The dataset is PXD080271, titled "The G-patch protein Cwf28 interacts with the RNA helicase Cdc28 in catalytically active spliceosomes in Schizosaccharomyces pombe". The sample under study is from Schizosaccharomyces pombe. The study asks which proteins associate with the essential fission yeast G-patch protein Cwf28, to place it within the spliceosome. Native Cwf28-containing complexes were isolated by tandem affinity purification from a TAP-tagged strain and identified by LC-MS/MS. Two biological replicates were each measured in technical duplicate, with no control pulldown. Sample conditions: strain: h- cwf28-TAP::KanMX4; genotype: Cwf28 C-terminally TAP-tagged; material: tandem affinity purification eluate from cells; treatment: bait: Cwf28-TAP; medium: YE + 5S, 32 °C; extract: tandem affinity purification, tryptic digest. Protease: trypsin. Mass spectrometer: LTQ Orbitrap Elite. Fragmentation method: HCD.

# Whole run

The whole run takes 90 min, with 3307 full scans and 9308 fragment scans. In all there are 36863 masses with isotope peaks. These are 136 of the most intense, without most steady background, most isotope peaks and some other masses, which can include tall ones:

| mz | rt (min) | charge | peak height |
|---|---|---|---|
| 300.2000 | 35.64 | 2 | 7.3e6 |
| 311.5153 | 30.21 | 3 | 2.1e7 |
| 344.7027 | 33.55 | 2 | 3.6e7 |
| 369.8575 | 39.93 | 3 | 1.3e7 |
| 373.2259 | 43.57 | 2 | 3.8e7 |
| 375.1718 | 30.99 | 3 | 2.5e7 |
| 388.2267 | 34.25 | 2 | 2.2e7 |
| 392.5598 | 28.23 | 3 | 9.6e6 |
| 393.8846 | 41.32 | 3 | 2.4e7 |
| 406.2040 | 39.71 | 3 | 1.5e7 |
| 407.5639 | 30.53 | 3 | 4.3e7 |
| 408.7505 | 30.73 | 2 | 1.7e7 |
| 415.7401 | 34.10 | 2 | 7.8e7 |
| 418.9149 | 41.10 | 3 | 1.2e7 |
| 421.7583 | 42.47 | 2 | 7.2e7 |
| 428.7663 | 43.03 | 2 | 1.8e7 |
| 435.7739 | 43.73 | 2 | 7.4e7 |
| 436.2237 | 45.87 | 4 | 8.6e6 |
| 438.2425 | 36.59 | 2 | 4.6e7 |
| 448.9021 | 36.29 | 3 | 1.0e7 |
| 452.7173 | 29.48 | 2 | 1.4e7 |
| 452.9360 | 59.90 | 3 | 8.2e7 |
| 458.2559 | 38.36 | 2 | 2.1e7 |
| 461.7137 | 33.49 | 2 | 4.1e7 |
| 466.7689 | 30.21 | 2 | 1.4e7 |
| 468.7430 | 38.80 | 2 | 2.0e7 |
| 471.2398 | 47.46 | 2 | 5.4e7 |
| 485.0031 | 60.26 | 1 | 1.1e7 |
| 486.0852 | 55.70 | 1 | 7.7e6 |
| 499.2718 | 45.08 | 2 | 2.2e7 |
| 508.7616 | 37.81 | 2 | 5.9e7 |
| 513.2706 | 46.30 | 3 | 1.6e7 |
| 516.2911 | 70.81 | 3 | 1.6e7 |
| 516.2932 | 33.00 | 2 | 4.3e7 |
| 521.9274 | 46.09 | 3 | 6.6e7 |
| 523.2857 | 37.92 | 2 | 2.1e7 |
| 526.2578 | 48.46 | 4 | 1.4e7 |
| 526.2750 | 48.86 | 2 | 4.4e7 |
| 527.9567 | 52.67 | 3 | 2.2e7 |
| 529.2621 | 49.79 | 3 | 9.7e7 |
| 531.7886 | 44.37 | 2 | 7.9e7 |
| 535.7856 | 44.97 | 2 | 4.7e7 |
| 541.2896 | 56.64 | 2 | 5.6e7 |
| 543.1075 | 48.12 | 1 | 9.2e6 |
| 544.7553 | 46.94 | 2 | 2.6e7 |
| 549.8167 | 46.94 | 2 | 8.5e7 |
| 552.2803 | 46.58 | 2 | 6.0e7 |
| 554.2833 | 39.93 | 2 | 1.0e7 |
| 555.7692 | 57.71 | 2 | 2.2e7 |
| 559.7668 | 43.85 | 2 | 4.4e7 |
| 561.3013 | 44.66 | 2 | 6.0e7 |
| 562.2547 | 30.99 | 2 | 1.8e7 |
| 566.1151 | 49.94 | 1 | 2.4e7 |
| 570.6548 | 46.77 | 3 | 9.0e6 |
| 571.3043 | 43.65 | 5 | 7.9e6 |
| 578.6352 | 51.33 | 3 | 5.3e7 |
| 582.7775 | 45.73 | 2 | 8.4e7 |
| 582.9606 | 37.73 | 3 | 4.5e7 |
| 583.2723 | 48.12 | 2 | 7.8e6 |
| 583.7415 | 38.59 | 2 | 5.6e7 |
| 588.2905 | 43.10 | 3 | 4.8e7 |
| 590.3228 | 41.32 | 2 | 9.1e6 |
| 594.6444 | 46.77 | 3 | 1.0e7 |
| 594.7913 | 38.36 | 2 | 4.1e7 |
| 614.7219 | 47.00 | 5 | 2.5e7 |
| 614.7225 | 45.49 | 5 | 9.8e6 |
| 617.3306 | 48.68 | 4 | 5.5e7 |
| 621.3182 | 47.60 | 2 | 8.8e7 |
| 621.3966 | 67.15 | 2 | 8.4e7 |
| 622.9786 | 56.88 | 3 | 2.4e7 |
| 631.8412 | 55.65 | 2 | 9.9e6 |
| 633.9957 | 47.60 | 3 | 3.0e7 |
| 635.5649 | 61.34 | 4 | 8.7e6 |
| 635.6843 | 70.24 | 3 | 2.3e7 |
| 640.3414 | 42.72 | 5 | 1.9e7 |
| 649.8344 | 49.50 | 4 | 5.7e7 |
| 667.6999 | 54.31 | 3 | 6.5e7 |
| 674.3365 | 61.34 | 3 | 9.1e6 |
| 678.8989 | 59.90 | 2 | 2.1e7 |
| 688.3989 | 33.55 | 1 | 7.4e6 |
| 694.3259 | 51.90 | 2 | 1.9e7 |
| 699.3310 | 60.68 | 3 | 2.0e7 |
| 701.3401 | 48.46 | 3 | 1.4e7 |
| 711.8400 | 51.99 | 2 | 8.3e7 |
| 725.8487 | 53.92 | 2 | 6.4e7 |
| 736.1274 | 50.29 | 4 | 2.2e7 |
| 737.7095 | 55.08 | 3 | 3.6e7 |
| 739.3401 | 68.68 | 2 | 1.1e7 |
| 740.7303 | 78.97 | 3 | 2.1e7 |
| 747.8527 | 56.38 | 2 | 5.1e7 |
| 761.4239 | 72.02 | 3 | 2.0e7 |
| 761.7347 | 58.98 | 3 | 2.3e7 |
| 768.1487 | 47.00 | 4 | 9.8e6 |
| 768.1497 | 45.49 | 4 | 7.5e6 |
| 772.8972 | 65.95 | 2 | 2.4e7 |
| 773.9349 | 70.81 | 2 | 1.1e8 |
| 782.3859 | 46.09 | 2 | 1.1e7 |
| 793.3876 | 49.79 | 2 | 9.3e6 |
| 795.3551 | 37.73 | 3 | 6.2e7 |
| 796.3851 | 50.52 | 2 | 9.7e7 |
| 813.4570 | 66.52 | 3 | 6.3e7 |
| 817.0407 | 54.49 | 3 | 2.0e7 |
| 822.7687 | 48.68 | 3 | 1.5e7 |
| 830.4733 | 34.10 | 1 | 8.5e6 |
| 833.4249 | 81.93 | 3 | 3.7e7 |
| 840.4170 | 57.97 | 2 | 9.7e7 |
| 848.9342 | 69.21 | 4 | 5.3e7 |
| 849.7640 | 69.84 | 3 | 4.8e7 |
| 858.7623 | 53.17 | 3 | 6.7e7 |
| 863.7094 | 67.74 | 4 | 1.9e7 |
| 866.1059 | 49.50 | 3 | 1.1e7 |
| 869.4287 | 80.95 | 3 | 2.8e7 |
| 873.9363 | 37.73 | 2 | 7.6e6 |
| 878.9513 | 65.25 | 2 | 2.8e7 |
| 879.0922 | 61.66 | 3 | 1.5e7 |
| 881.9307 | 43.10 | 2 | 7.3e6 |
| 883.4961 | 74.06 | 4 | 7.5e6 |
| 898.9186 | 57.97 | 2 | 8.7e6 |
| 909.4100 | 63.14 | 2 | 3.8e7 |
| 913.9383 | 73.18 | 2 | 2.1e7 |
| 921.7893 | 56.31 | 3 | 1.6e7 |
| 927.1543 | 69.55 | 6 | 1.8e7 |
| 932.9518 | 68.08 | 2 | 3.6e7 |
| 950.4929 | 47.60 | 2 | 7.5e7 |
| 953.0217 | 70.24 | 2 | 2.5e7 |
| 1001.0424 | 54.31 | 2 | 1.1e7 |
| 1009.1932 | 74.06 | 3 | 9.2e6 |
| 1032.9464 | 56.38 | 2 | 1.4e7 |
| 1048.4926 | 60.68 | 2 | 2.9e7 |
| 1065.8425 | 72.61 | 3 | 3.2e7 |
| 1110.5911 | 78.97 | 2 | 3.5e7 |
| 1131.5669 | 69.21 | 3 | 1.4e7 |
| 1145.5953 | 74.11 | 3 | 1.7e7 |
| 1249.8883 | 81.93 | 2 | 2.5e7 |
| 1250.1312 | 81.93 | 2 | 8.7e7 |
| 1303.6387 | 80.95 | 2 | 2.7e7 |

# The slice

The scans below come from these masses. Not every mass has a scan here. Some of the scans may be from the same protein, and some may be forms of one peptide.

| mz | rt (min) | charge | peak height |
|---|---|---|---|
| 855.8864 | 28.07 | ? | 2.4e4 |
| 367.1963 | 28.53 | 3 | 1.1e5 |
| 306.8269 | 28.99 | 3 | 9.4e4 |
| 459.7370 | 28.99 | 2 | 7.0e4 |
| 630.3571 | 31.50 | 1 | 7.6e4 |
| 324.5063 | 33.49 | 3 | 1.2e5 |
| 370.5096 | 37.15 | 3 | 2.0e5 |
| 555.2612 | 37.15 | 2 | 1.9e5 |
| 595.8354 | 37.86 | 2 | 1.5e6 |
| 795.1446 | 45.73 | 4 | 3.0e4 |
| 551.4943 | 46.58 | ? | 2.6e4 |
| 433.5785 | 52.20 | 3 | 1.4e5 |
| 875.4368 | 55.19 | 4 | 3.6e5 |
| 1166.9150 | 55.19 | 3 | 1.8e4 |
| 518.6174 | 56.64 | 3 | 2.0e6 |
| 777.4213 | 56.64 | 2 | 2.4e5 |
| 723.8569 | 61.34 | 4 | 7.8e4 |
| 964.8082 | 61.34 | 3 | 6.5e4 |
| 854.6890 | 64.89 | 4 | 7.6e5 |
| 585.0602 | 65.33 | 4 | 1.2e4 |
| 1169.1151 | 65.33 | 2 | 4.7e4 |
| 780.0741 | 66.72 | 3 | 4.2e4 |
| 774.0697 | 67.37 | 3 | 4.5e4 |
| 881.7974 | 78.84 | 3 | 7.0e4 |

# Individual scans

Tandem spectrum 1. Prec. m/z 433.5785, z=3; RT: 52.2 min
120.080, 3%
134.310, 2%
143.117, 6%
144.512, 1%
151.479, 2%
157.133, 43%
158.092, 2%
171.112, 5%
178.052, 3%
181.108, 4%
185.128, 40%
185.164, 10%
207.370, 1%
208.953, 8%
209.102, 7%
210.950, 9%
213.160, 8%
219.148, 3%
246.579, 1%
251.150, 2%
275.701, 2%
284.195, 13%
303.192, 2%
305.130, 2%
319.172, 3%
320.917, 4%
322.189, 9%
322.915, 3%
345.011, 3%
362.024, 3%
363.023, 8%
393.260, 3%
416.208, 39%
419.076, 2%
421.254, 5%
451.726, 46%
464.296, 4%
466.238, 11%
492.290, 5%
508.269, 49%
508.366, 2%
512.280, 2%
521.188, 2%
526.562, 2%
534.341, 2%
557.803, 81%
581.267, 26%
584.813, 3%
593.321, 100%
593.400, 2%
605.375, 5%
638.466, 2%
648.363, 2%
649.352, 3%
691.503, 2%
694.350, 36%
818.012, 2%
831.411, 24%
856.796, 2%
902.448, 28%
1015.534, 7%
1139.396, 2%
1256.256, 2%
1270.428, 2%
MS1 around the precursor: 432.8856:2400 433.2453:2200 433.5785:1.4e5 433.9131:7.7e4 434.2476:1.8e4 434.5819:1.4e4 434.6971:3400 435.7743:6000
Matches:
1. IAVIAHIDFSGR (confidence 0.99)
From: Large ribosomal subunit protein eL22 (rpl22, Q09668)
Fragment matches:
120.080, 3% = immonium F
134.310, 2% = ?
143.117, 6% = internal AV-CO
144.512, 1% = ?
151.479, 2% = ?
157.133, 43% = a2
158.092, 2% = y1-NH3
171.112, 5% = internal AV
178.052, 3% = ?
181.108, 4% = internal AH-CO
185.128, 40% = b2
185.164, 10% = internal VI-CO
207.370, 1% = ?
208.953, 8% = ?
209.102, 7% = internal AH
210.950, 9% = ?
213.160, 8% = internal VI
219.148, 3% = ?
246.579, 1% = ?
251.150, 2% = internal HI
275.701, 2% = ?
284.195, 13% = b3
303.192, 2% = b6^2
305.130, 2% = ?
319.172, 3% = y3
320.917, 4% = ?
322.189, 9% = internal IAH
322.915, 3% = ?
345.011, 3% = ?
362.024, 3% = ?
363.023, 8% = ?
393.260, 3% = ?
416.208, 39% = y7^2
419.076, 2% = ?
421.254, 5% = internal VIAH
451.726, 46% = y8^2
464.296, 4% = ?
466.238, 11% = y4
492.290, 5% = ?
508.269, 49% = y9^2
508.366, 2% = ?
512.280, 2% = ?
521.188, 2% = ?
526.562, 2% = ?
534.341, 2% = ?
557.803, 81% = y10^2
581.267, 26% = y5
584.813, 3% = y11-NH3^2
593.321, 100% = y11^2
593.400, 2% = ?
605.375, 5% = b6
638.466, 2% = ?
648.363, 2% = ?
649.352, 3% = ?
691.503, 2% = ?
694.350, 36% = y6
818.012, 2% = ?
831.411, 24% = y7
856.796, 2% = ?
902.448, 28% = y8
1015.534, 7% = y9
1139.396, 2% = ?
1256.256, 2% = ?
1270.428, 2% = ?

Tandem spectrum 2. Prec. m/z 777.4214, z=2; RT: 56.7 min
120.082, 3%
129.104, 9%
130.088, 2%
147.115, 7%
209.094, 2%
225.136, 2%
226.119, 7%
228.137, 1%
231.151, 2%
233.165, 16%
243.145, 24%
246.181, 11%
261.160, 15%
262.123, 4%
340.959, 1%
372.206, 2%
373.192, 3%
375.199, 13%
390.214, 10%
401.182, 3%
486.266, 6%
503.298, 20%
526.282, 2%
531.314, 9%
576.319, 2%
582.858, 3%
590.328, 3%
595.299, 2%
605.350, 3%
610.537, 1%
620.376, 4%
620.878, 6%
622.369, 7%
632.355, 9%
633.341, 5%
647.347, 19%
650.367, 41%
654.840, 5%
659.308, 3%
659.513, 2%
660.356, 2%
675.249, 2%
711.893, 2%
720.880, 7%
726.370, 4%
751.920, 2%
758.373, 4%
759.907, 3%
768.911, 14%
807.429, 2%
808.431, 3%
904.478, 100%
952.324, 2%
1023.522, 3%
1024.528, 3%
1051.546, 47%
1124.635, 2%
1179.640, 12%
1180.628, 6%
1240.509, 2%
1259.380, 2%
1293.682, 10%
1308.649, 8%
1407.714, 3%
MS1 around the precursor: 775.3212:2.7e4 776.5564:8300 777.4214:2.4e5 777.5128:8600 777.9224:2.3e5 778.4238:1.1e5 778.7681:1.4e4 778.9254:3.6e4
Matches:
1. LFNKFPFEGVEVK (confidence 0.99)
From: Small ribosomal subunit protein uS7A (rps5, O14277) (or a close relative)
Fragment matches:
120.082, 3% = immonium F
129.104, 9% = ?
130.088, 2% = y1-NH3
147.115, 7% = y1
209.094, 2% = ?
225.136, 2% = ?
226.119, 7% = ?
228.137, 1% = ?
231.151, 2% = ?
233.165, 16% = a2
243.145, 24% = b2-H2O
246.181, 11% = y2
261.160, 15% = b2
262.123, 4% = ?
340.959, 1% = ?
372.206, 2% = ?
373.192, 3% = ?
375.199, 13% = b3
390.214, 10% = internal FNK
401.182, 3% = ?
486.266, 6% = b4-NH3
503.298, 20% = b4
526.282, 2% = y9^2
531.314, 9% = y5
576.319, 2% = ?
582.858, 3% = ?
590.328, 3% = y10^2
595.299, 2% = ?
605.350, 3% = ?
610.537, 1% = ?
620.376, 4% = ?
620.878, 6% = ?
622.369, 7% = a5
632.355, 9% = b5-H2O
633.341, 5% = b5-NH3
647.347, 19% = y11^2
650.367, 41% = b5
654.840, 5% = b11^2
659.308, 3% = internal PFEGVE
659.513, 2% = ?
660.356, 2% = y6
675.249, 2% = ?
711.893, 2% = ?
720.880, 7% = y12^2
726.370, 4% = ?
751.920, 2% = ?
758.373, 4% = ?
759.907, 3% = ?
768.911, 14% = parent-NH3^2
807.429, 2% = y7
808.431, 3% = ?
904.478, 100% = y8
952.324, 2% = ?
1023.522, 3% = b8
1024.528, 3% = b8+i
1051.546, 47% = y9
1124.635, 2% = ?
1179.640, 12% = ?
1180.628, 6% = ?
1240.509, 2% = ?
1259.380, 2% = ?
1293.682, 10% = y11
1308.649, 8% = b11
1407.714, 3% = b12

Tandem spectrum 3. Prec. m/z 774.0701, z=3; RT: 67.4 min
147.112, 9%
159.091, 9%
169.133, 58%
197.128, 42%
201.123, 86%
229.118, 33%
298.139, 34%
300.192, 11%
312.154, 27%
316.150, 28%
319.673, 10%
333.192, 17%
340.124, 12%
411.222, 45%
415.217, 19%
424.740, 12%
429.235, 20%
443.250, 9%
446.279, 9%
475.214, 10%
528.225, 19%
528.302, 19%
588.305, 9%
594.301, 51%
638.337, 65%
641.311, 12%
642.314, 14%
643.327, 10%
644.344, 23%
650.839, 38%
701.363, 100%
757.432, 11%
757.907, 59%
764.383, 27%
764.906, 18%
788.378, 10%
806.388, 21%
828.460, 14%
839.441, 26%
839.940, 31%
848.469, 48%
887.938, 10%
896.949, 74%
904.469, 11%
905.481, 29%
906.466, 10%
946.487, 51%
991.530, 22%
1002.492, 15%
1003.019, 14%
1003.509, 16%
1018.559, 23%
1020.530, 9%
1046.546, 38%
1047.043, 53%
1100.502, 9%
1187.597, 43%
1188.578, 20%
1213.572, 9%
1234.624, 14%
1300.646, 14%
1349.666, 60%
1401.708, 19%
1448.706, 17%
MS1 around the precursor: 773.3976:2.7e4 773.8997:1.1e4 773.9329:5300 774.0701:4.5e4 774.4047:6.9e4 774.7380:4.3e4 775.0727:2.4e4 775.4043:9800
Matches:
1. DISLVDYITIGN[-17.0265]GQPLPHTAGR (confidence 0.45)
2. DISLVDYITIGNGQ[-17.0265]PLPHTAGR (confidence 0.25)
The peaks do not settle the modification site.
From: Small ribosomal subunit protein uS7A (rps5, O14277) (or a close relative), if the peptide is right
Fragment matches (best match):
147.112, 9% = ?
159.091, 9% = ?
169.133, 58% = ?
197.128, 42% = ?
201.123, 86% = a2
229.118, 33% = b2
298.139, 34% = b3-H2O
300.192, 11% = internal SLV
312.154, 27% = ?
316.150, 28% = b3
319.673, 10% = y6^2
333.192, 17% = ?
340.124, 12% = internal GN[-17.0265]GQ
411.222, 45% = b4-H2O
415.217, 19% = internal SLVD
424.740, 12% = y8^2
429.235, 20% = b4
443.250, 9% = ?
446.279, 9% = ?
475.214, 10% = ?
528.225, 19% = ?
528.302, 19% = b5
588.305, 9% = ?
594.301, 51% = y12^2
638.337, 65% = y6
641.311, 12% = ?
642.314, 14% = ?
643.327, 10% = b6
644.344, 23% = ?
650.839, 38% = y13^2
701.363, 100% = y14^2
757.432, 11% = ?
757.907, 59% = y15^2
764.383, 27% = ?
764.906, 18% = ?
788.378, 10% = b7-H2O
806.388, 21% = b7
828.460, 14% = ?
839.441, 26% = y16^2
839.940, 31% = y16^2+i
848.469, 48% = y8
887.938, 10% = y17-H2O^2
896.949, 74% = y17^2
904.469, 11% = ?
905.481, 29% = ?
906.466, 10% = ?
946.487, 51% = y18^2
991.530, 22% = ?
1002.492, 15% = ?
1003.019, 14% = y19^2
1003.509, 16% = ?
1018.559, 23% = ?
1020.530, 9% = b9
1046.546, 38% = y20^2
1047.043, 53% = y20^2+i
1100.502, 9% = ?
1187.597, 43% = y12
1188.578, 20% = ?
1213.572, 9% = ?
1234.624, 14% = ?
1300.646, 14% = ?
1349.666, 60% = ?
1401.708, 19% = y14
1448.706, 17% = ?

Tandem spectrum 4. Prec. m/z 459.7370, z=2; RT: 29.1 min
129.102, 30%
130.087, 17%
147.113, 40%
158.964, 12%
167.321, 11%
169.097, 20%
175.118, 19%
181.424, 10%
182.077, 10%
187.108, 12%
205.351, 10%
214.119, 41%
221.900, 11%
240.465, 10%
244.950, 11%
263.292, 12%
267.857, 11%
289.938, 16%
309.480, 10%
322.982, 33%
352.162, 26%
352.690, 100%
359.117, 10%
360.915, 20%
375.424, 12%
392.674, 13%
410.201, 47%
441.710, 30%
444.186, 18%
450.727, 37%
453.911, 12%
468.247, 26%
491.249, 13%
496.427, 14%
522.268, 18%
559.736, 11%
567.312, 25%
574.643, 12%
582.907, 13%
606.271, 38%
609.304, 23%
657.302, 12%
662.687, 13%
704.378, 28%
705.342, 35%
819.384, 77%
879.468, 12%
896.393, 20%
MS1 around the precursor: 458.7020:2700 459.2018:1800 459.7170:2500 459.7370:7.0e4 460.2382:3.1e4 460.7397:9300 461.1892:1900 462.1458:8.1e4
Matches:
1. VDHVASYK (confidence 0.99)
From: U2 snRNP component ist3 (cwf29, O94290)
Fragment matches:
129.102, 30% = y1-H2O
130.087, 17% = y1-NH3
147.113, 40% = y1
158.964, 12% = ?
167.321, 11% = ?
169.097, 20% = ?
175.118, 19% = ?
181.424, 10% = ?
182.077, 10% = ?
187.108, 12% = a2
205.351, 10% = ?
214.119, 41% = ?
221.900, 11% = ?
240.465, 10% = ?
244.950, 11% = ?
263.292, 12% = ?
267.857, 11% = ?
289.938, 16% = ?
309.480, 10% = ?
322.982, 33% = ?
352.162, 26% = b3
352.690, 100% = y6^2
359.117, 10% = ?
360.915, 20% = ?
375.424, 12% = ?
392.674, 13% = ?
410.201, 47% = y7^2
441.710, 30% = ?
444.186, 18% = ?
450.727, 37% = parent-H2O^2
453.911, 12% = ?
468.247, 26% = y4
491.249, 13% = ?
496.427, 14% = ?
522.268, 18% = b5
559.736, 11% = ?
567.312, 25% = y5
574.643, 12% = ?
582.907, 13% = ?
606.271, 38% = ?
609.304, 23% = b6
657.302, 12% = ?
662.687, 13% = ?
704.378, 28% = y6
705.342, 35% = ?
819.384, 77% = y7
879.468, 12% = ?
896.393, 20% = ?

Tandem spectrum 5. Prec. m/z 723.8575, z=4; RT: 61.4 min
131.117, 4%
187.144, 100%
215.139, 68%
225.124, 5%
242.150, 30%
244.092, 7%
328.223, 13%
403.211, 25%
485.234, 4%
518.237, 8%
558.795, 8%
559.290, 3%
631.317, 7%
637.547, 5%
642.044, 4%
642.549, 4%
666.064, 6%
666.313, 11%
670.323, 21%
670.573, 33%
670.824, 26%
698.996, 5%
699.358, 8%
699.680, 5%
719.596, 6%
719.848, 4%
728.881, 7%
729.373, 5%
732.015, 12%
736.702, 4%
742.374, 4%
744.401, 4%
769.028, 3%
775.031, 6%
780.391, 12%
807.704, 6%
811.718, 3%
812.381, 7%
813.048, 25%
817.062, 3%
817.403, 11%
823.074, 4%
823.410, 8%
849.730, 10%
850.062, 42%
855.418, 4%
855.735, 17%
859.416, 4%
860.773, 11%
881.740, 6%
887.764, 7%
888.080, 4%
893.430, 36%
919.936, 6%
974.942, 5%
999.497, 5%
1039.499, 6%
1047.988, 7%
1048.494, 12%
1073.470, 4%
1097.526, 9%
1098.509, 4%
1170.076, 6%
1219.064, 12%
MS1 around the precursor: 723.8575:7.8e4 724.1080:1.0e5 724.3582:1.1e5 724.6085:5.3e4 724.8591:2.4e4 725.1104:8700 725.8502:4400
Matches:
1. TIIQNEVEQTLS[+79.9663]PKDEKDLLDPMR (confidence 0.95)
From: U2 snRNP component ist3 (cwf29, O94290)
Fragment matches:
131.117, 4% = ?
187.144, 100% = a2
215.139, 68% = b2
225.124, 5% = ?
242.150, 30% = internal IQ
244.092, 7% = internal NE
328.223, 13% = b3
403.211, 25% = y3
485.234, 4% = internal IQNE
518.237, 8% = y4
558.795, 8% = y9^2
559.290, 3% = ?
631.317, 7% = y5
637.547, 5% = ?
642.044, 4% = ?
642.549, 4% = ?
666.064, 6% = ?
666.313, 11% = ?
670.323, 21% = y22^4
670.573, 33% = y22^4+i
670.824, 26% = y22^4+2i
698.996, 5% = y17^3
699.358, 8% = b6
699.680, 5% = ?
719.596, 6% = parent-NH3^4
719.848, 4% = parent-NH3^4+i
728.881, 7% = y12^2
729.373, 5% = ?
732.015, 12% = y18^3
736.702, 4% = ?
742.374, 4% = ?
744.401, 4% = y6
769.028, 3% = ?
775.031, 6% = y19^3
780.391, 12% = ?
807.704, 6% = ?
811.718, 3% = ?
812.381, 7% = y13^2
813.048, 25% = y20^3
817.062, 3% = ?
817.403, 11% = ?
823.074, 4% = ?
823.410, 8% = ?
849.730, 10% = ?
850.062, 42% = ?
855.418, 4% = ?
855.735, 17% = y21^3
859.416, 4% = ?
860.773, 11% = ?
881.740, 6% = ?
887.764, 7% = ?
888.080, 4% = ?
893.430, 36% = y22^3
919.936, 6% = ?
974.942, 5% = y16-NH3^2
999.497, 5% = ?
1039.499, 6% = ?
1047.988, 7% = y17^2
1048.494, 12% = y17^2+i
1073.470, 4% = ?
1097.526, 9% = y18^2
1098.509, 4% = ?
1170.076, 6% = y20-H3PO4^2
1219.064, 12% = y20^2

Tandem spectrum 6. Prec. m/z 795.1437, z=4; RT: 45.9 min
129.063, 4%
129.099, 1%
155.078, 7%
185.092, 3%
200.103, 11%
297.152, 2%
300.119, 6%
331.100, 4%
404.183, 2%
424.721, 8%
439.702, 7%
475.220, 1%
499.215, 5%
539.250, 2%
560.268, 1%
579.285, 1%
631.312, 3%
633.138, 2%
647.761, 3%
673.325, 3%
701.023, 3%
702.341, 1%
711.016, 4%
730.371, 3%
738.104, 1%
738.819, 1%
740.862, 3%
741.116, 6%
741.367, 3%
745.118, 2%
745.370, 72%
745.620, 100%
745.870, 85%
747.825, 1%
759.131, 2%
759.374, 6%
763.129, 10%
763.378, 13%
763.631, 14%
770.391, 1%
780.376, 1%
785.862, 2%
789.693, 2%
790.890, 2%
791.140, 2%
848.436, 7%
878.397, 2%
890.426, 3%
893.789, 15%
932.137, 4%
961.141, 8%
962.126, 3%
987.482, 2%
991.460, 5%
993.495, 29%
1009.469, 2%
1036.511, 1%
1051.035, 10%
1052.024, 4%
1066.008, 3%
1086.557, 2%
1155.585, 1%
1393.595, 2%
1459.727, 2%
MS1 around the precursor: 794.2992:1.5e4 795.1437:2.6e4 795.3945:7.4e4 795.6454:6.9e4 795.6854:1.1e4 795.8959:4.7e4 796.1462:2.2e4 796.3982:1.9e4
Matches:
1. AGAPSDPSSVHAPSSLEKPAGTGDLPSSEISTK (confidence 0.90)
From: RNA polymerase II degradation factor 1 (def1, O43024)
Fragment matches:
129.063, 4% = ?
129.099, 1% = ?
155.078, 7% = ?
185.092, 3% = ?
200.103, 11% = b3
297.152, 2% = b4
300.119, 6% = internal PSD
331.100, 4% = ?
404.183, 2% = ?
424.721, 8% = y8^2
439.702, 7% = ?
475.220, 1% = ?
499.215, 5% = b6
539.250, 2% = b12^2
560.268, 1% = ?
579.285, 1% = internal PSSVHA
631.312, 3% = ?
633.138, 2% = ?
647.761, 3% = ?
673.325, 3% = y14-NH3^2
701.023, 3% = y21^3
702.341, 1% = ?
711.016, 4% = ?
730.371, 3% = y15^2
738.104, 1% = ?
738.819, 1% = ?
740.862, 3% = ?
741.116, 6% = ?
741.367, 3% = ?
745.118, 2% = ?
745.370, 72% = y30^4
745.620, 100% = y30^4+i
745.870, 85% = y30^4+2i
747.825, 1% = ?
759.131, 2% = ?
759.374, 6% = ?
763.129, 10% = y31^4
763.378, 13% = y31^4+i
763.631, 14% = y31^4+2i
770.391, 1% = y23^3
780.376, 1% = ?
785.862, 2% = ?
789.693, 2% = ?
790.890, 2% = parent-NH3^4
791.140, 2% = parent-NH3^4+i
848.436, 7% = y8
878.397, 2% = ?
890.426, 3% = ?
893.789, 15% = y27^3
932.137, 4% = y28^3
961.141, 8% = y29^3
962.126, 3% = ?
987.482, 2% = ?
991.460, 5% = ?
993.495, 29% = y30^3
1009.469, 2% = ?
1036.511, 1% = ?
1051.035, 10% = y21^2
1052.024, 4% = ?
1066.008, 3% = ?
1086.557, 2% = y22^2
1155.585, 1% = ?
1393.595, 2% = ?
1459.727, 2% = y15

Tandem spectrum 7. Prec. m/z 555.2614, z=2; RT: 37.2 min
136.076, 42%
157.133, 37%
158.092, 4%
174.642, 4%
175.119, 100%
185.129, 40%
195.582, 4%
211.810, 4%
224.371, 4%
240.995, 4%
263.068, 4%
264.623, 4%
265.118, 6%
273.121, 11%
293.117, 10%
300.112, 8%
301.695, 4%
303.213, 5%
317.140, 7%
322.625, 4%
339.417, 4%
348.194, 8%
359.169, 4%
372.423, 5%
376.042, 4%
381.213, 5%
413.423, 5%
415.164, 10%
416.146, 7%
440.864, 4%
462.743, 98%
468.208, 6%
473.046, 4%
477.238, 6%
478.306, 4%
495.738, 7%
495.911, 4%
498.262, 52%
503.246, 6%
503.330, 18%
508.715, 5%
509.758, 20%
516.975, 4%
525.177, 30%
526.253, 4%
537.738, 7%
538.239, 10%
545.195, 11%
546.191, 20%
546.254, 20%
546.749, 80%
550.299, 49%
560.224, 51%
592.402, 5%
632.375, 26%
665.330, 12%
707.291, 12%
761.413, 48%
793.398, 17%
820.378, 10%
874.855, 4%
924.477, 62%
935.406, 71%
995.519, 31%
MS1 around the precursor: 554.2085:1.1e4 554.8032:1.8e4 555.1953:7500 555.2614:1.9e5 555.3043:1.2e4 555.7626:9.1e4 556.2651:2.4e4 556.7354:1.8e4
Matches:
1. C[+57.0215]RQDFLDR (confidence 0.99)
From: Large ribosomal subunit protein eL21B (rpl2102, O42706) (or a close relative)
Fragment matches:
136.076, 42% = ?
157.133, 37% = ?
158.092, 4% = y1-NH3
174.642, 4% = ?
175.119, 100% = y1
185.129, 40% = ?
195.582, 4% = ?
211.810, 4% = ?
224.371, 4% = ?
240.995, 4% = ?
263.068, 4% = ?
264.623, 4% = ?
265.118, 6% = ?
273.121, 11% = y2-NH3
293.117, 10% = ?
300.112, 8% = b2-NH3
301.695, 4% = ?
303.213, 5% = ?
317.140, 7% = b2
322.625, 4% = ?
339.417, 4% = ?
348.194, 8% = ?
359.169, 4% = ?
372.423, 5% = ?
376.042, 4% = ?
381.213, 5% = ?
413.423, 5% = ?
415.164, 10% = ?
416.146, 7% = ?
440.864, 4% = ?
462.743, 98% = ?
468.208, 6% = b7^2
473.046, 4% = ?
477.238, 6% = ?
478.306, 4% = ?
495.738, 7% = ?
495.911, 4% = ?
498.262, 52% = ?
503.246, 6% = ?
503.330, 18% = ?
508.715, 5% = ?
509.758, 20% = ?
516.975, 4% = ?
525.177, 30% = ?
526.253, 4% = ?
537.738, 7% = ?
538.239, 10% = ?
545.195, 11% = ?
546.191, 20% = ?
546.254, 20% = parent-H2O^2
546.749, 80% = parent-NH3^2
550.299, 49% = y4
560.224, 51% = b4
592.402, 5% = ?
632.375, 26% = ?
665.330, 12% = y5
707.291, 12% = b5
761.413, 48% = ?
793.398, 17% = ?
820.378, 10% = b6
874.855, 4% = ?
924.477, 62% = ?
935.406, 71% = b7
995.519, 31% = ?

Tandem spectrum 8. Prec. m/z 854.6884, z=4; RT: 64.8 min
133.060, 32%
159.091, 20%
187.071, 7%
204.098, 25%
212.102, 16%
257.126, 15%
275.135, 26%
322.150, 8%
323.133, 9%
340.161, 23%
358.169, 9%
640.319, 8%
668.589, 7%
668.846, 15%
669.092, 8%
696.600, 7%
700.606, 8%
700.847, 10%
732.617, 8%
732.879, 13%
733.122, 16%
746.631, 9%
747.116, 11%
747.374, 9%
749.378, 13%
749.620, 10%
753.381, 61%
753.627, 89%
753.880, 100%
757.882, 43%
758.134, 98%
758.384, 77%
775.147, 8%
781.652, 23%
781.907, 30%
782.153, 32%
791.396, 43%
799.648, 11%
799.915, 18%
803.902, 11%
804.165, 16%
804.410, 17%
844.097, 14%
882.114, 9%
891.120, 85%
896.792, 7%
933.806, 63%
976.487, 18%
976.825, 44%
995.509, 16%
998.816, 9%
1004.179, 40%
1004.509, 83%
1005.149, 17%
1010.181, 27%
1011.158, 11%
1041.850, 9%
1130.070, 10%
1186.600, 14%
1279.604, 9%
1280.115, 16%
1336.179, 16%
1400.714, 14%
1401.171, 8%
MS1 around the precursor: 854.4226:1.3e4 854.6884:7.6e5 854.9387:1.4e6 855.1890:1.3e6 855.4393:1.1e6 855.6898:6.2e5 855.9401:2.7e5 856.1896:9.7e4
Matches: unknown

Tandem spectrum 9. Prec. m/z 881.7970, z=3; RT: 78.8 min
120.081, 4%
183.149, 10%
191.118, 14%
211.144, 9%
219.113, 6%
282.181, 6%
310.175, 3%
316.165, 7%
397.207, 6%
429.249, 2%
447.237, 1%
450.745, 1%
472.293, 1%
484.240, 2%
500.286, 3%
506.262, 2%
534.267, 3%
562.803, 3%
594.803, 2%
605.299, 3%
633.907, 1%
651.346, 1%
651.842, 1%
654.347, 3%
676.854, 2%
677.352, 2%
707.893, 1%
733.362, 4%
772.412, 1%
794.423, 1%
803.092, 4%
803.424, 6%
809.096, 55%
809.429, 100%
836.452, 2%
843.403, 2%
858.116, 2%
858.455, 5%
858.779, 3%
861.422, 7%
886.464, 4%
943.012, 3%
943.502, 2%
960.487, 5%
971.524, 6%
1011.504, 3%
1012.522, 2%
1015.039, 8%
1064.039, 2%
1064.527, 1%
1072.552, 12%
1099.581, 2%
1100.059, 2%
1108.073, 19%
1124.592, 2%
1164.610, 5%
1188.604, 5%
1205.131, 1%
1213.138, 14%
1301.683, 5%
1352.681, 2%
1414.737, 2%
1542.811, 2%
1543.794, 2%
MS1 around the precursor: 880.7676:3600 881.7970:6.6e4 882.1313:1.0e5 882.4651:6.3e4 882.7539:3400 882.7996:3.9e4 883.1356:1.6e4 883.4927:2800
Matches:
1. AFPLADSGLTQQILDLVQQASHYK (confidence 0.99)
From: 13 kDa ribonucleoprotein-associated protein (snu13, O74690)
Fragment matches:
120.081, 4% = immonium F
183.149, 10% = ?
191.118, 14% = a2
211.144, 9% = ?
219.113, 6% = b2
282.181, 6% = internal PLA
310.175, 3% = y2
316.165, 7% = b3
397.207, 6% = internal PLAD
429.249, 2% = b4
447.237, 1% = y3
450.745, 1% = ?
472.293, 1% = a5
484.240, 2% = internal PLADS
500.286, 3% = b5
506.262, 2% = ?
534.267, 3% = y4
562.803, 3% = ?
594.803, 2% = y10^2
605.299, 3% = y5
633.907, 1% = ?
651.346, 1% = y11^2
651.842, 1% = y11^2+i
654.347, 3% = ?
676.854, 2% = ?
677.352, 2% = ?
707.893, 1% = y12^2
733.362, 4% = y6
772.412, 1% = ?
794.423, 1% = ?
803.092, 4% = ?
803.424, 6% = ?
809.096, 55% = y22^3
809.429, 100% = y22^3+i
836.452, 2% = ?
843.403, 2% = y7-H2O
858.116, 2% = y23^3
858.455, 5% = y23^3+i
858.779, 3% = ?
861.422, 7% = y7
886.464, 4% = y15^2
943.012, 3% = y16^2
943.502, 2% = ?
960.487, 5% = y8
971.524, 6% = y17^2
1011.504, 3% = ?
1012.522, 2% = ?
1015.039, 8% = y18^2
1064.039, 2% = y19-NH3^2
1064.527, 1% = ?
1072.552, 12% = y19^2
1099.581, 2% = ?
1100.059, 2% = ?
1108.073, 19% = y20^2
1124.592, 2% = ?
1164.610, 5% = y21^2
1188.604, 5% = y10
1205.131, 1% = ?
1213.138, 14% = y22^2
1301.683, 5% = y11
1352.681, 2% = ?
1414.737, 2% = ?
1542.811, 2% = y13
1543.794, 2% = ?

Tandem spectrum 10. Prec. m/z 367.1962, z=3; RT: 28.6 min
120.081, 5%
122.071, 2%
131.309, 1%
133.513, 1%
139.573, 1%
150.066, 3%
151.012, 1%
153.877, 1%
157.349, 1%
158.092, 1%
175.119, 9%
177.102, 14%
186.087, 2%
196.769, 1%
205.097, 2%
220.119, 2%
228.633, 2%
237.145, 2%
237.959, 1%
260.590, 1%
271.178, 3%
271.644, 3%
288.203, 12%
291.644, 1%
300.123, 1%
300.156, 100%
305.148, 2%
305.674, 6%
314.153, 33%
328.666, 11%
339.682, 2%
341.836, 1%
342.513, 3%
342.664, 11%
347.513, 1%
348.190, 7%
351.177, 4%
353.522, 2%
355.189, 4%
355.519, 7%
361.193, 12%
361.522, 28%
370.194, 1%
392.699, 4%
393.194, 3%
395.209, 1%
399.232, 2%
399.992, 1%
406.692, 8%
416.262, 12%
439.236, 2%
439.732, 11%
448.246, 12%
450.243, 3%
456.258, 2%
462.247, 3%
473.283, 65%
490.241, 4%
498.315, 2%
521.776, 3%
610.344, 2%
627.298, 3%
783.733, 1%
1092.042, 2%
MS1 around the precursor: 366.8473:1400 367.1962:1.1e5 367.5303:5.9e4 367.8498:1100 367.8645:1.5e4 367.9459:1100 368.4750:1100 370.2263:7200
Matches:
1. GFREHGQIR (confidence 0.99)
From: Large ribosomal subunit protein eL21B (rpl2102, O42706) (or a close relative)
Fragment matches:
120.081, 5% = immonium F
122.071, 2% = ?
131.309, 1% = ?
133.513, 1% = ?
139.573, 1% = ?
150.066, 3% = ?
151.012, 1% = ?
153.877, 1% = ?
157.349, 1% = ?
158.092, 1% = y1-NH3
175.119, 9% = y1
177.102, 14% = a2
186.087, 2% = internal GQ
196.769, 1% = ?
205.097, 2% = b2
220.119, 2% = ?
228.633, 2% = y4-NH3^2
237.145, 2% = y4^2
237.959, 1% = ?
260.590, 1% = ?
271.178, 3% = y2-NH3
271.644, 3% = ?
288.203, 12% = y2
291.644, 1% = ?
300.123, 1% = ?
300.156, 100% = ?
305.148, 2% = b5-H2O^2
305.674, 6% = y5^2
314.153, 33% = b5^2
328.666, 11% = ?
339.682, 2% = ?
341.836, 1% = ?
342.513, 3% = ?
342.664, 11% = b6^2
347.513, 1% = ?
348.190, 7% = y8^3
351.177, 4% = ?
353.522, 2% = ?
355.189, 4% = ?
355.519, 7% = ?
361.193, 12% = b3
361.522, 28% = parent-NH3^3
370.194, 1% = y6^2
392.699, 4% = ?
393.194, 3% = ?
395.209, 1% = ?
399.232, 2% = y3-NH3
399.992, 1% = ?
406.692, 8% = b7^2
416.262, 12% = y3
439.236, 2% = ?
439.732, 11% = y7-NH3^2
448.246, 12% = y7^2
450.243, 3% = ?
456.258, 2% = y4-NH3
462.247, 3% = a4
473.283, 65% = y4
490.241, 4% = b4
498.315, 2% = ?
521.776, 3% = y8^2
610.344, 2% = y5
627.298, 3% = b5
783.733, 1% = ?
1092.042, 2% = ?

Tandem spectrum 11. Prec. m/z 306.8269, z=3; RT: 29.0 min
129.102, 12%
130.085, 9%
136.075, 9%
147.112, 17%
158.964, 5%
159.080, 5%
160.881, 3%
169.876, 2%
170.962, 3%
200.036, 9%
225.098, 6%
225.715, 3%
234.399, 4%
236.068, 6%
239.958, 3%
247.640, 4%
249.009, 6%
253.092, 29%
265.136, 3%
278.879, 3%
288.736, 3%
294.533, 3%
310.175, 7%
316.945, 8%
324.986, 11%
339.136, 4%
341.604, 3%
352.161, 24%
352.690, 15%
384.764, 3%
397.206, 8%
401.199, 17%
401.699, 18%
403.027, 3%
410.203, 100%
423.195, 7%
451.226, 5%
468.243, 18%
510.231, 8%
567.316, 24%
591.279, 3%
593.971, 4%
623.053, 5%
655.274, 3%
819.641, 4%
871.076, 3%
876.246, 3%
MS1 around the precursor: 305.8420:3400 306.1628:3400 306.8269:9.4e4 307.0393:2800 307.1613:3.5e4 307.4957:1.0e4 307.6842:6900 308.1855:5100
Same neutral mass as scan 4, at another charge and at about the same time. Shared peaks include that scan's b3, y1, y4, y5, y6^2 and y7^2.
Matches:
1. VDHVASYK (confidence 0.99)
From: U2 snRNP component ist3 (cwf29, O94290)
Fragment matches:
129.102, 12% = y1-H2O
130.085, 9% = y1-NH3
136.075, 9% = immonium Y
147.112, 17% = y1
158.964, 5% = ?
159.080, 5% = ?
160.881, 3% = ?
169.876, 2% = ?
170.962, 3% = ?
200.036, 9% = ?
225.098, 6% = internal DH-CO
225.715, 3% = ?
234.399, 4% = ?
236.068, 6% = ?
239.958, 3% = ?
247.640, 4% = ?
249.009, 6% = ?
253.092, 29% = internal DH
265.136, 3% = ?
278.879, 3% = ?
288.736, 3% = ?
294.533, 3% = ?
310.175, 7% = y2
316.945, 8% = ?
324.986, 11% = ?
339.136, 4% = ?
341.604, 3% = ?
352.161, 24% = b3
352.690, 15% = y6^2
384.764, 3% = ?
397.206, 8% = y3
401.199, 17% = y7-H2O^2
401.699, 18% = ?
403.027, 3% = ?
410.203, 100% = y7^2
423.195, 7% = internal DHVA
451.226, 5% = b4
468.243, 18% = y4
510.231, 8% = ?
567.316, 24% = y5
591.279, 3% = b6-H2O
593.971, 4% = ?
623.053, 5% = ?
655.274, 3% = ?
819.641, 4% = ?
871.076, 3% = ?
876.246, 3% = ?

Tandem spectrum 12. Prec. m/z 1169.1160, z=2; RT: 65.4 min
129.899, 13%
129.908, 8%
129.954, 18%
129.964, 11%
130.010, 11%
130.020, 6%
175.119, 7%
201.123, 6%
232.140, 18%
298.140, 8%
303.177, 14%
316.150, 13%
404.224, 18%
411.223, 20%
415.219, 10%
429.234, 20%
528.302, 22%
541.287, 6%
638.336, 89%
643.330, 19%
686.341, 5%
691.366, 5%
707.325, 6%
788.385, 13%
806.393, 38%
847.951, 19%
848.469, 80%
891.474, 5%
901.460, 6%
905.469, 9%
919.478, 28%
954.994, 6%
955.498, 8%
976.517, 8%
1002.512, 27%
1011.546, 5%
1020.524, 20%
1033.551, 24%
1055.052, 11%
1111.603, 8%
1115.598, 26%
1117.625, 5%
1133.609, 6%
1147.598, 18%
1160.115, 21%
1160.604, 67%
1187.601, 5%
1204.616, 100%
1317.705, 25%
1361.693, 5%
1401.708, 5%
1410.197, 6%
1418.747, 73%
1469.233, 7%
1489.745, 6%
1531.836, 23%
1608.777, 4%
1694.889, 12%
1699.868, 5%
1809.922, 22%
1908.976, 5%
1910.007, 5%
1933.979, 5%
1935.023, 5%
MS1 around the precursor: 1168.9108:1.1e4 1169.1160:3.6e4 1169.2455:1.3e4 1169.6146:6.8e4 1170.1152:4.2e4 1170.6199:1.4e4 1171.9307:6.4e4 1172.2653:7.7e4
Matches:
1. DISLVDYITIGNGQPLPHTAGR (confidence 0.99)
From: Small ribosomal subunit protein uS7A (rps5, O14277) (or a close relative)
Fragment matches:
129.899, 13% = ?
129.908, 8% = ?
129.954, 18% = ?
129.964, 11% = ?
130.010, 11% = ?
130.020, 6% = ?
175.119, 7% = y1
201.123, 6% = a2
232.140, 18% = y2
298.140, 8% = b3-H2O
303.177, 14% = y3
316.150, 13% = b3
404.224, 18% = y4
411.223, 20% = b4-H2O
415.219, 10% = internal SLVD
429.234, 20% = b4
528.302, 22% = b5
541.287, 6% = y5
638.336, 89% = y6
643.330, 19% = b6
686.341, 5% = ?
691.366, 5% = ?
707.325, 6% = ?
788.385, 13% = b7-H2O
806.393, 38% = b7
847.951, 19% = y16^2
848.469, 80% = y8
891.474, 5% = ?
901.460, 6% = b8-H2O
905.469, 9% = y17^2
919.478, 28% = b8
954.994, 6% = y18^2
955.498, 8% = y18^2+i
976.517, 8% = ?
1002.512, 27% = b9-H2O
1011.546, 5% = y19^2
1020.524, 20% = b9
1033.551, 24% = y10
1055.052, 11% = y20^2
1111.603, 8% = y21^2
1115.598, 26% = b10-H2O
1117.625, 5% = ?
1133.609, 6% = b10
1147.598, 18% = y11
1160.115, 21% = parent-H2O^2
1160.604, 67% = parent-NH3^2
1187.601, 5% = y12-NH3
1204.616, 100% = y12
1317.705, 25% = y13
1361.693, 5% = b13
1401.708, 5% = y14-NH3
1410.197, 6% = ?
1418.747, 73% = y14
1469.233, 7% = ?
1489.745, 6% = b14
1531.836, 23% = y15
1608.777, 4% = ?
1694.889, 12% = y16
1699.868, 5% = ?
1809.922, 22% = y17
1908.976, 5% = y18
1910.007, 5% = ?
1933.979, 5% = ?
1935.023, 5% = ?

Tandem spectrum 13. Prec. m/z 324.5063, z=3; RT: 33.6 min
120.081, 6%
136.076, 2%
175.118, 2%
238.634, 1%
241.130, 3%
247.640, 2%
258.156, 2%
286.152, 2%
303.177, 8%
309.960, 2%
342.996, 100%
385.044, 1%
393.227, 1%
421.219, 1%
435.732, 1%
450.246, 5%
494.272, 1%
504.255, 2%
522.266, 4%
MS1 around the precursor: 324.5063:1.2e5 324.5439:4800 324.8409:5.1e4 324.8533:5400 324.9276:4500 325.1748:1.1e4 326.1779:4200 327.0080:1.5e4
Matches:
1. TRYTFQR (confidence 0.99)
From: Large ribosomal subunit protein eL21B (rpl2102, O42706) (or a close relative)
Fragment matches:
120.081, 6% = immonium F
136.076, 2% = immonium Y
175.118, 2% = y1
238.634, 1% = ?
241.130, 3% = b2-NH3
247.640, 2% = ?
258.156, 2% = b2
286.152, 2% = y2-NH3
303.177, 8% = y2
309.960, 2% = ?
342.996, 100% = ?
385.044, 1% = ?
393.227, 1% = a3
421.219, 1% = b3
435.732, 1% = y6^2
450.246, 5% = y3
494.272, 1% = a4
504.255, 2% = b4-H2O
522.266, 4% = b4

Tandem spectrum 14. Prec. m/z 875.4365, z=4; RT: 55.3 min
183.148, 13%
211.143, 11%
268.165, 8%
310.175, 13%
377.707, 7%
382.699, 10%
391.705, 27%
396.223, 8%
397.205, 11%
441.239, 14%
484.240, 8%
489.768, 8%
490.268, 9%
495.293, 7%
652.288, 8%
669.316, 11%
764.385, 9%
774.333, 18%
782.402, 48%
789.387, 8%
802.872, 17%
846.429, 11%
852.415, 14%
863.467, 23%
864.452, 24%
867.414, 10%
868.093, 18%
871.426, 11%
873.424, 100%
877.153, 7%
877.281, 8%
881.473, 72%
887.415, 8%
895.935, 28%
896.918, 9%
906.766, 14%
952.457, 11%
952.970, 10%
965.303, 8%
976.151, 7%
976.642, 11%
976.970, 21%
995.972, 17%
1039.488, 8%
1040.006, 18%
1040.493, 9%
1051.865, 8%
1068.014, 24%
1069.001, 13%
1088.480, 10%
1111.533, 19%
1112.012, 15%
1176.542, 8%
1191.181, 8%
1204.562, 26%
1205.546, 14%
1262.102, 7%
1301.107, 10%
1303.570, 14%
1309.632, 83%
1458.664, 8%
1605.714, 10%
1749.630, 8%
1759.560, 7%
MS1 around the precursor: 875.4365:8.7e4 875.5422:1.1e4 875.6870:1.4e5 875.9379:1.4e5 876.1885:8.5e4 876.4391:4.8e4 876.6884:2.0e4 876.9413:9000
Matches:
1. EKEPANLVPLGESGSSLSVSTINTSNLPDHDYK (confidence 0.99)
From: U2 snRNP component ist3 (cwf29, O94290)
Fragment matches:
183.148, 13% = internal PL-CO
211.143, 11% = internal PL
268.165, 8% = internal PLG
310.175, 13% = y2
377.707, 7% = ?
382.699, 10% = b7-H2O^2
391.705, 27% = b7^2
396.223, 8% = internal PANL
397.205, 11% = internal PLGE
441.239, 14% = b8^2
484.240, 8% = b4
489.768, 8% = b9^2
490.268, 9% = b9^2+i
495.293, 7% = internal PANLV
652.288, 8% = y11^2
669.316, 11% = b6
764.385, 9% = b7-H2O
774.333, 18% = y6
782.402, 48% = b7
789.387, 8% = b16-H2O^2
802.872, 17% = y14^2
846.429, 11% = b17-NH3^2
852.415, 14% = y15^2
863.467, 23% = b8-H2O
864.452, 24% = b8-NH3
867.414, 10% = ?
868.093, 18% = ?
871.426, 11% = ?
873.424, 100% = y25^3
877.153, 7% = ?
877.281, 8% = ?
881.473, 72% = b8
887.415, 8% = y7
895.935, 28% = y16^2
896.918, 9% = ?
906.766, 14% = ?
952.457, 11% = y17^2
952.970, 10% = ?
965.303, 8% = ?
976.151, 7% = ?
976.642, 11% = ?
976.970, 21% = ?
995.972, 17% = y18^2
1039.488, 8% = y19^2
1040.006, 18% = ?
1040.493, 9% = ?
1051.865, 8% = ?
1068.014, 24% = y20^2
1069.001, 13% = ?
1088.480, 10% = y9
1111.533, 19% = y21^2
1112.012, 15% = ?
1176.542, 8% = ?
1191.181, 8% = ?
1204.562, 26% = y23^2
1205.546, 14% = ?
1262.102, 7% = ?
1301.107, 10% = y25-NH3^2
1303.570, 14% = y11
1309.632, 83% = y25^2
1458.664, 8% = ?
1605.714, 10% = ?
1749.630, 8% = ?
1759.560, 7% = ?

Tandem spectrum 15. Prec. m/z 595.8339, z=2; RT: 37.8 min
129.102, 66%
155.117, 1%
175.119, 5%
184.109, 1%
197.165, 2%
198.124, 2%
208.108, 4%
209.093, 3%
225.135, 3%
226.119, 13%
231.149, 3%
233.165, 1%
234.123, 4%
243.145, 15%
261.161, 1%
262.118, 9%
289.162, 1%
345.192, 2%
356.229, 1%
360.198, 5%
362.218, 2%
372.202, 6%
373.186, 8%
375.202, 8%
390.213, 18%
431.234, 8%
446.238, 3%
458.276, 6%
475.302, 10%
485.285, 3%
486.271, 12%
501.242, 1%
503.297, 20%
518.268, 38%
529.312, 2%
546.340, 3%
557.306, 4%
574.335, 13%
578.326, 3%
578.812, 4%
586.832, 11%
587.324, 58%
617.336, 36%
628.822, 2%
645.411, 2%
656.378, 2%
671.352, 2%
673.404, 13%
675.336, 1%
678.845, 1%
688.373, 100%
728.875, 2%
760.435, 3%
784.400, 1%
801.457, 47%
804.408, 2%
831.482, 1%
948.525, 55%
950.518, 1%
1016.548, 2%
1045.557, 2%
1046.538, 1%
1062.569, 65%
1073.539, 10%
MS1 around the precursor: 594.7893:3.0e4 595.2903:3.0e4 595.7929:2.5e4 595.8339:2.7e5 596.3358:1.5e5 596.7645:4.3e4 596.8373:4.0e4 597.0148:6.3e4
Matches: not identified

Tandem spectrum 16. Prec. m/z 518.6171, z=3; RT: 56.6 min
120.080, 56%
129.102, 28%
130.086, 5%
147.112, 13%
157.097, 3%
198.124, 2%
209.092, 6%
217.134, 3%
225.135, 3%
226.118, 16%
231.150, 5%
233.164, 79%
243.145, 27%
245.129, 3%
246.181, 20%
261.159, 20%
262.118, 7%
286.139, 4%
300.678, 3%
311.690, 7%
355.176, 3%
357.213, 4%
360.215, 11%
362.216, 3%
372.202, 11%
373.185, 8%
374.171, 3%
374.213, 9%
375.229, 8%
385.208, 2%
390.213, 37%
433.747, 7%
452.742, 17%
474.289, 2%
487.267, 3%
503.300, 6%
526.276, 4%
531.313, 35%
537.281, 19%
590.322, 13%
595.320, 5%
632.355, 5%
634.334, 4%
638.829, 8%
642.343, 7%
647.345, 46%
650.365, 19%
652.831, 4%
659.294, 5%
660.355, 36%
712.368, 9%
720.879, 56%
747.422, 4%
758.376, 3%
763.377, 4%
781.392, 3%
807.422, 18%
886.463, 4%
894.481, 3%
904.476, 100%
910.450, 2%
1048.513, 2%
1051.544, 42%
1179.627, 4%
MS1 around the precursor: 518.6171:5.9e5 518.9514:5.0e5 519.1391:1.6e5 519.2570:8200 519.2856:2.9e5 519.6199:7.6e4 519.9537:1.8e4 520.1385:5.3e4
Same neutral mass as scan 2, at another charge and at about the same time. Recurring here: scan 2's y5, y6, y7, y8, y9, y9^2, y11^2 and y12^2.
Matches:
1. LFNKFPFEGVEVK (confidence 0.99)
From: Small ribosomal subunit protein uS7A (rps5, O14277) (or a close relative)
Fragment matches:
120.080, 56% = immonium F
129.102, 28% = y1-H2O
130.086, 5% = y1-NH3
147.112, 13% = y1
157.097, 3% = internal GV
198.124, 2% = ?
209.092, 6% = ?
217.134, 3% = internal FP-CO
225.135, 3% = ?
226.118, 16% = ?
231.150, 5% = ?
233.164, 79% = a2
243.145, 27% = internal NK
245.129, 3% = internal FP
246.181, 20% = y2
261.159, 20% = b2
262.118, 7% = internal FN
286.139, 4% = internal EGV
300.678, 3% = ?
311.690, 7% = ?
355.176, 3% = ?
357.213, 4% = y3-H2O
360.215, 11% = ?
362.216, 3% = ?
372.202, 11% = ?
373.185, 8% = ?
374.171, 3% = internal PFE
374.213, 9% = b6^2
375.229, 8% = ?
385.208, 2% = internal GVEV
390.213, 37% = internal FNK
433.747, 7% = ?
452.742, 17% = y8^2
474.289, 2% = y4
487.267, 3% = internal NKFP
503.300, 6% = b4
526.276, 4% = y9^2
531.313, 35% = y5
537.281, 19% = internal FNKF
590.322, 13% = ?
595.320, 5% = ?
632.355, 5% = b5-H2O
634.334, 4% = ?
638.829, 8% = y11-NH3^2
642.343, 7% = y6-H2O
647.345, 46% = y11^2
650.365, 19% = b5
652.831, 4% = ?
659.294, 5% = ?
660.355, 36% = y6
712.368, 9% = y12-NH3^2
720.879, 56% = y12^2
747.422, 4% = b6
758.376, 3% = ?
763.377, 4% = ?
781.392, 3% = ?
807.422, 18% = y7
886.463, 4% = y8-H2O
894.481, 3% = b7
904.476, 100% = y8
910.450, 2% = ?
1048.513, 2% = ?
1051.544, 42% = y9
1179.627, 4% = b10

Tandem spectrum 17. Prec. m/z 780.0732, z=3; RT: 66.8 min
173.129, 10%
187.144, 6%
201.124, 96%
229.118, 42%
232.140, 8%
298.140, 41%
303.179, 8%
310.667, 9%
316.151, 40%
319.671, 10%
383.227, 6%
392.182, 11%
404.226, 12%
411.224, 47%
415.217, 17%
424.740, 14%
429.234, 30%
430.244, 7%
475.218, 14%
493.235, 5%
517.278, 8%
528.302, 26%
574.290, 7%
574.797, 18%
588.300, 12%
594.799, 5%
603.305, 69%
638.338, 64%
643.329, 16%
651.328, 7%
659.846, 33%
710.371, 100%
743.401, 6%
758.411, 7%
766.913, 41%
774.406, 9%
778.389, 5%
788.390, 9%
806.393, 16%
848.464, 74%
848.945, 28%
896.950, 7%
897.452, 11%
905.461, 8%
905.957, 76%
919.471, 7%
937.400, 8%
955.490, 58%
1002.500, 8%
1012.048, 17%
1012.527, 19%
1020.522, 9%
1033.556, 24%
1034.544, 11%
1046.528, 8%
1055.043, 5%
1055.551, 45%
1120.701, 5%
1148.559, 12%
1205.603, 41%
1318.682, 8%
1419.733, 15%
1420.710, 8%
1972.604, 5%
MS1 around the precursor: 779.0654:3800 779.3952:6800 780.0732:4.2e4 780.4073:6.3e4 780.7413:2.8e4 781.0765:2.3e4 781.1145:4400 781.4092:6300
Against scan 12, the neutral mass is about 0.98 Da heavier. The peaks in common include that scan's b7, b8, b9, y2, y3, y4, y6 and y10. Shifted by that mass, divided by the ion's charge: scan 12's y12 to 1205.603, y13 to 1318.682, y14 to 1419.733, y17^2 to 905.957, y18^2 to 955.490.
Matches:
1. DISLVDYITIGN[+0.9840]GQPLPHTAGR (confidence 0.98)
From: Small ribosomal subunit protein uS7A (rps5, O14277) (or a close relative)
Fragment matches:
173.129, 10% = ?
187.144, 6% = ?
201.124, 96% = a2
229.118, 42% = b2
232.140, 8% = y2
298.140, 41% = b3-H2O
303.179, 8% = y3
310.667, 9% = y6-H2O^2
316.151, 40% = b3
319.671, 10% = y6^2
383.227, 6% = ?
392.182, 11% = internal DYI
404.226, 12% = y4
411.224, 47% = b4-H2O
415.217, 17% = internal SLVD
424.740, 14% = y8^2
429.234, 30% = b4
430.244, 7% = ?
475.218, 14% = ?
493.235, 5% = ?
517.278, 8% = y10^2
528.302, 26% = b5
574.290, 7% = ?
574.797, 18% = y11^2
588.300, 12% = ?
594.799, 5% = ?
603.305, 69% = y12^2
638.338, 64% = y6
643.329, 16% = b6
651.328, 7% = y13-NH3^2
659.846, 33% = y13^2
710.371, 100% = y14^2
743.401, 6% = ?
758.411, 7% = ?
766.913, 41% = y15^2
774.406, 9% = ?
778.389, 5% = ?
788.390, 9% = ?
806.393, 16% = b7
848.464, 74% = ?
848.945, 28% = ?
896.950, 7% = y17-H2O^2
897.452, 11% = y17-NH3^2
905.461, 8% = ?
905.957, 76% = y17^2
919.471, 7% = b8
937.400, 8% = ?
955.490, 58% = y18^2
1002.500, 8% = ?
1012.048, 17% = ?
1012.527, 19% = ?
1020.522, 9% = b9
1033.556, 24% = y10
1034.544, 11% = ?
1046.528, 8% = ?
1055.043, 5% = ?
1055.551, 45% = y20^2
1120.701, 5% = ?
1148.559, 12% = ?
1205.603, 41% = y12
1318.682, 8% = y13
1419.733, 15% = y14
1420.710, 8% = ?
1972.604, 5% = ?

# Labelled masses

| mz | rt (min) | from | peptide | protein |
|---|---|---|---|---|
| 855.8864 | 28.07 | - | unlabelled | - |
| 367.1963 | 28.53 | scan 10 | GFREHGQIR | rpl2102 (or a close relative) |
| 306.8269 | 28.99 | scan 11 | VDHVASYK | cwf29 |
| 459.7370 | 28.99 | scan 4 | VDHVASYK | cwf29 |
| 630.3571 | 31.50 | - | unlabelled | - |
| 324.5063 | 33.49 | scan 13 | TRYTFQR | rpl2102 (or a close relative) |
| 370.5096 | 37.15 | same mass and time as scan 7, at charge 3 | C[+57.0215]RQDFLDR | rpl2102 (or a close relative) |
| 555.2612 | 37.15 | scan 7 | C[+57.0215]RQDFLDR | rpl2102 (or a close relative) |
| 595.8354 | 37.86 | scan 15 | unlabelled | - |
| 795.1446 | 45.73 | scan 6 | AGAPSDPSSVHAPSSLEKPAGTGDLPSSEISTK | def1 |
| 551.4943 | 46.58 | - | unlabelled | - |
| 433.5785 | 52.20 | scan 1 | IAVIAHIDFSGR | rpl22 |
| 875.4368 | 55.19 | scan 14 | EKEPANLVPLGESGSSLSVSTINTSNLPDHDYK | cwf29 |
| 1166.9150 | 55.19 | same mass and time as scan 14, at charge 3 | EKEPANLVPLGESGSSLSVSTINTSNLPDHDYK | cwf29 |
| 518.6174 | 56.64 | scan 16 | LFNKFPFEGVEVK | rps5 (or a close relative) |
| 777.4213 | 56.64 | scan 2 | LFNKFPFEGVEVK | rps5 (or a close relative) |
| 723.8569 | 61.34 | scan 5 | TIIQNEVEQTLS[+79.9663]PKDEKDLLDPMR | cwf29 |
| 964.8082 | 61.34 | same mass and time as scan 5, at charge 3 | TIIQNEVEQTLS[+79.9663]PKDEKDLLDPMR | cwf29 |
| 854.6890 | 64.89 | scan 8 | unlabelled | - |
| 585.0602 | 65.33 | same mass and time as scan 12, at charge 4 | DISLVDYITIGNGQPLPHTAGR | rps5 (or a close relative) |
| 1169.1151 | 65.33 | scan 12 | DISLVDYITIGNGQPLPHTAGR | rps5 (or a close relative) |
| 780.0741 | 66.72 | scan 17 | DISLVDYITIGN[+0.9840]GQPLPHTAGR | rps5 (or a close relative) |
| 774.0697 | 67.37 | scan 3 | DISLVDYITIGN[-17.0265]GQPLPHTAGR (only a guess) | rps5 (or a close relative), if the peptide is right |
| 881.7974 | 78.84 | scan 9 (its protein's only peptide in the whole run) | AFPLADSGLTQQILDLVQQASHYK | snu13 (rests on one peptide) |

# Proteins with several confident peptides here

- Scans 2, 12, 16 and 17: 2 peptides of Small ribosomal subunit protein uS7A (rps5, O14277). These scans cover residues 20-54 of its 203 residues. Each could also come from a close relative. Scan 3 may belong here too.
- Scans 4, 5, 11 and 14: 3 peptides of U2 snRNP component ist3 (cwf29, O94290). These scans cover residues 104-111 and 116-172 of its 217 residues.
- Scans 7, 10 and 13: 3 peptides of Large ribosomal subunit protein eL21B (rpl2102, O42706). These scans cover residues 11-26 and 101-108 of its 160 residues. Each could also come from a close relative.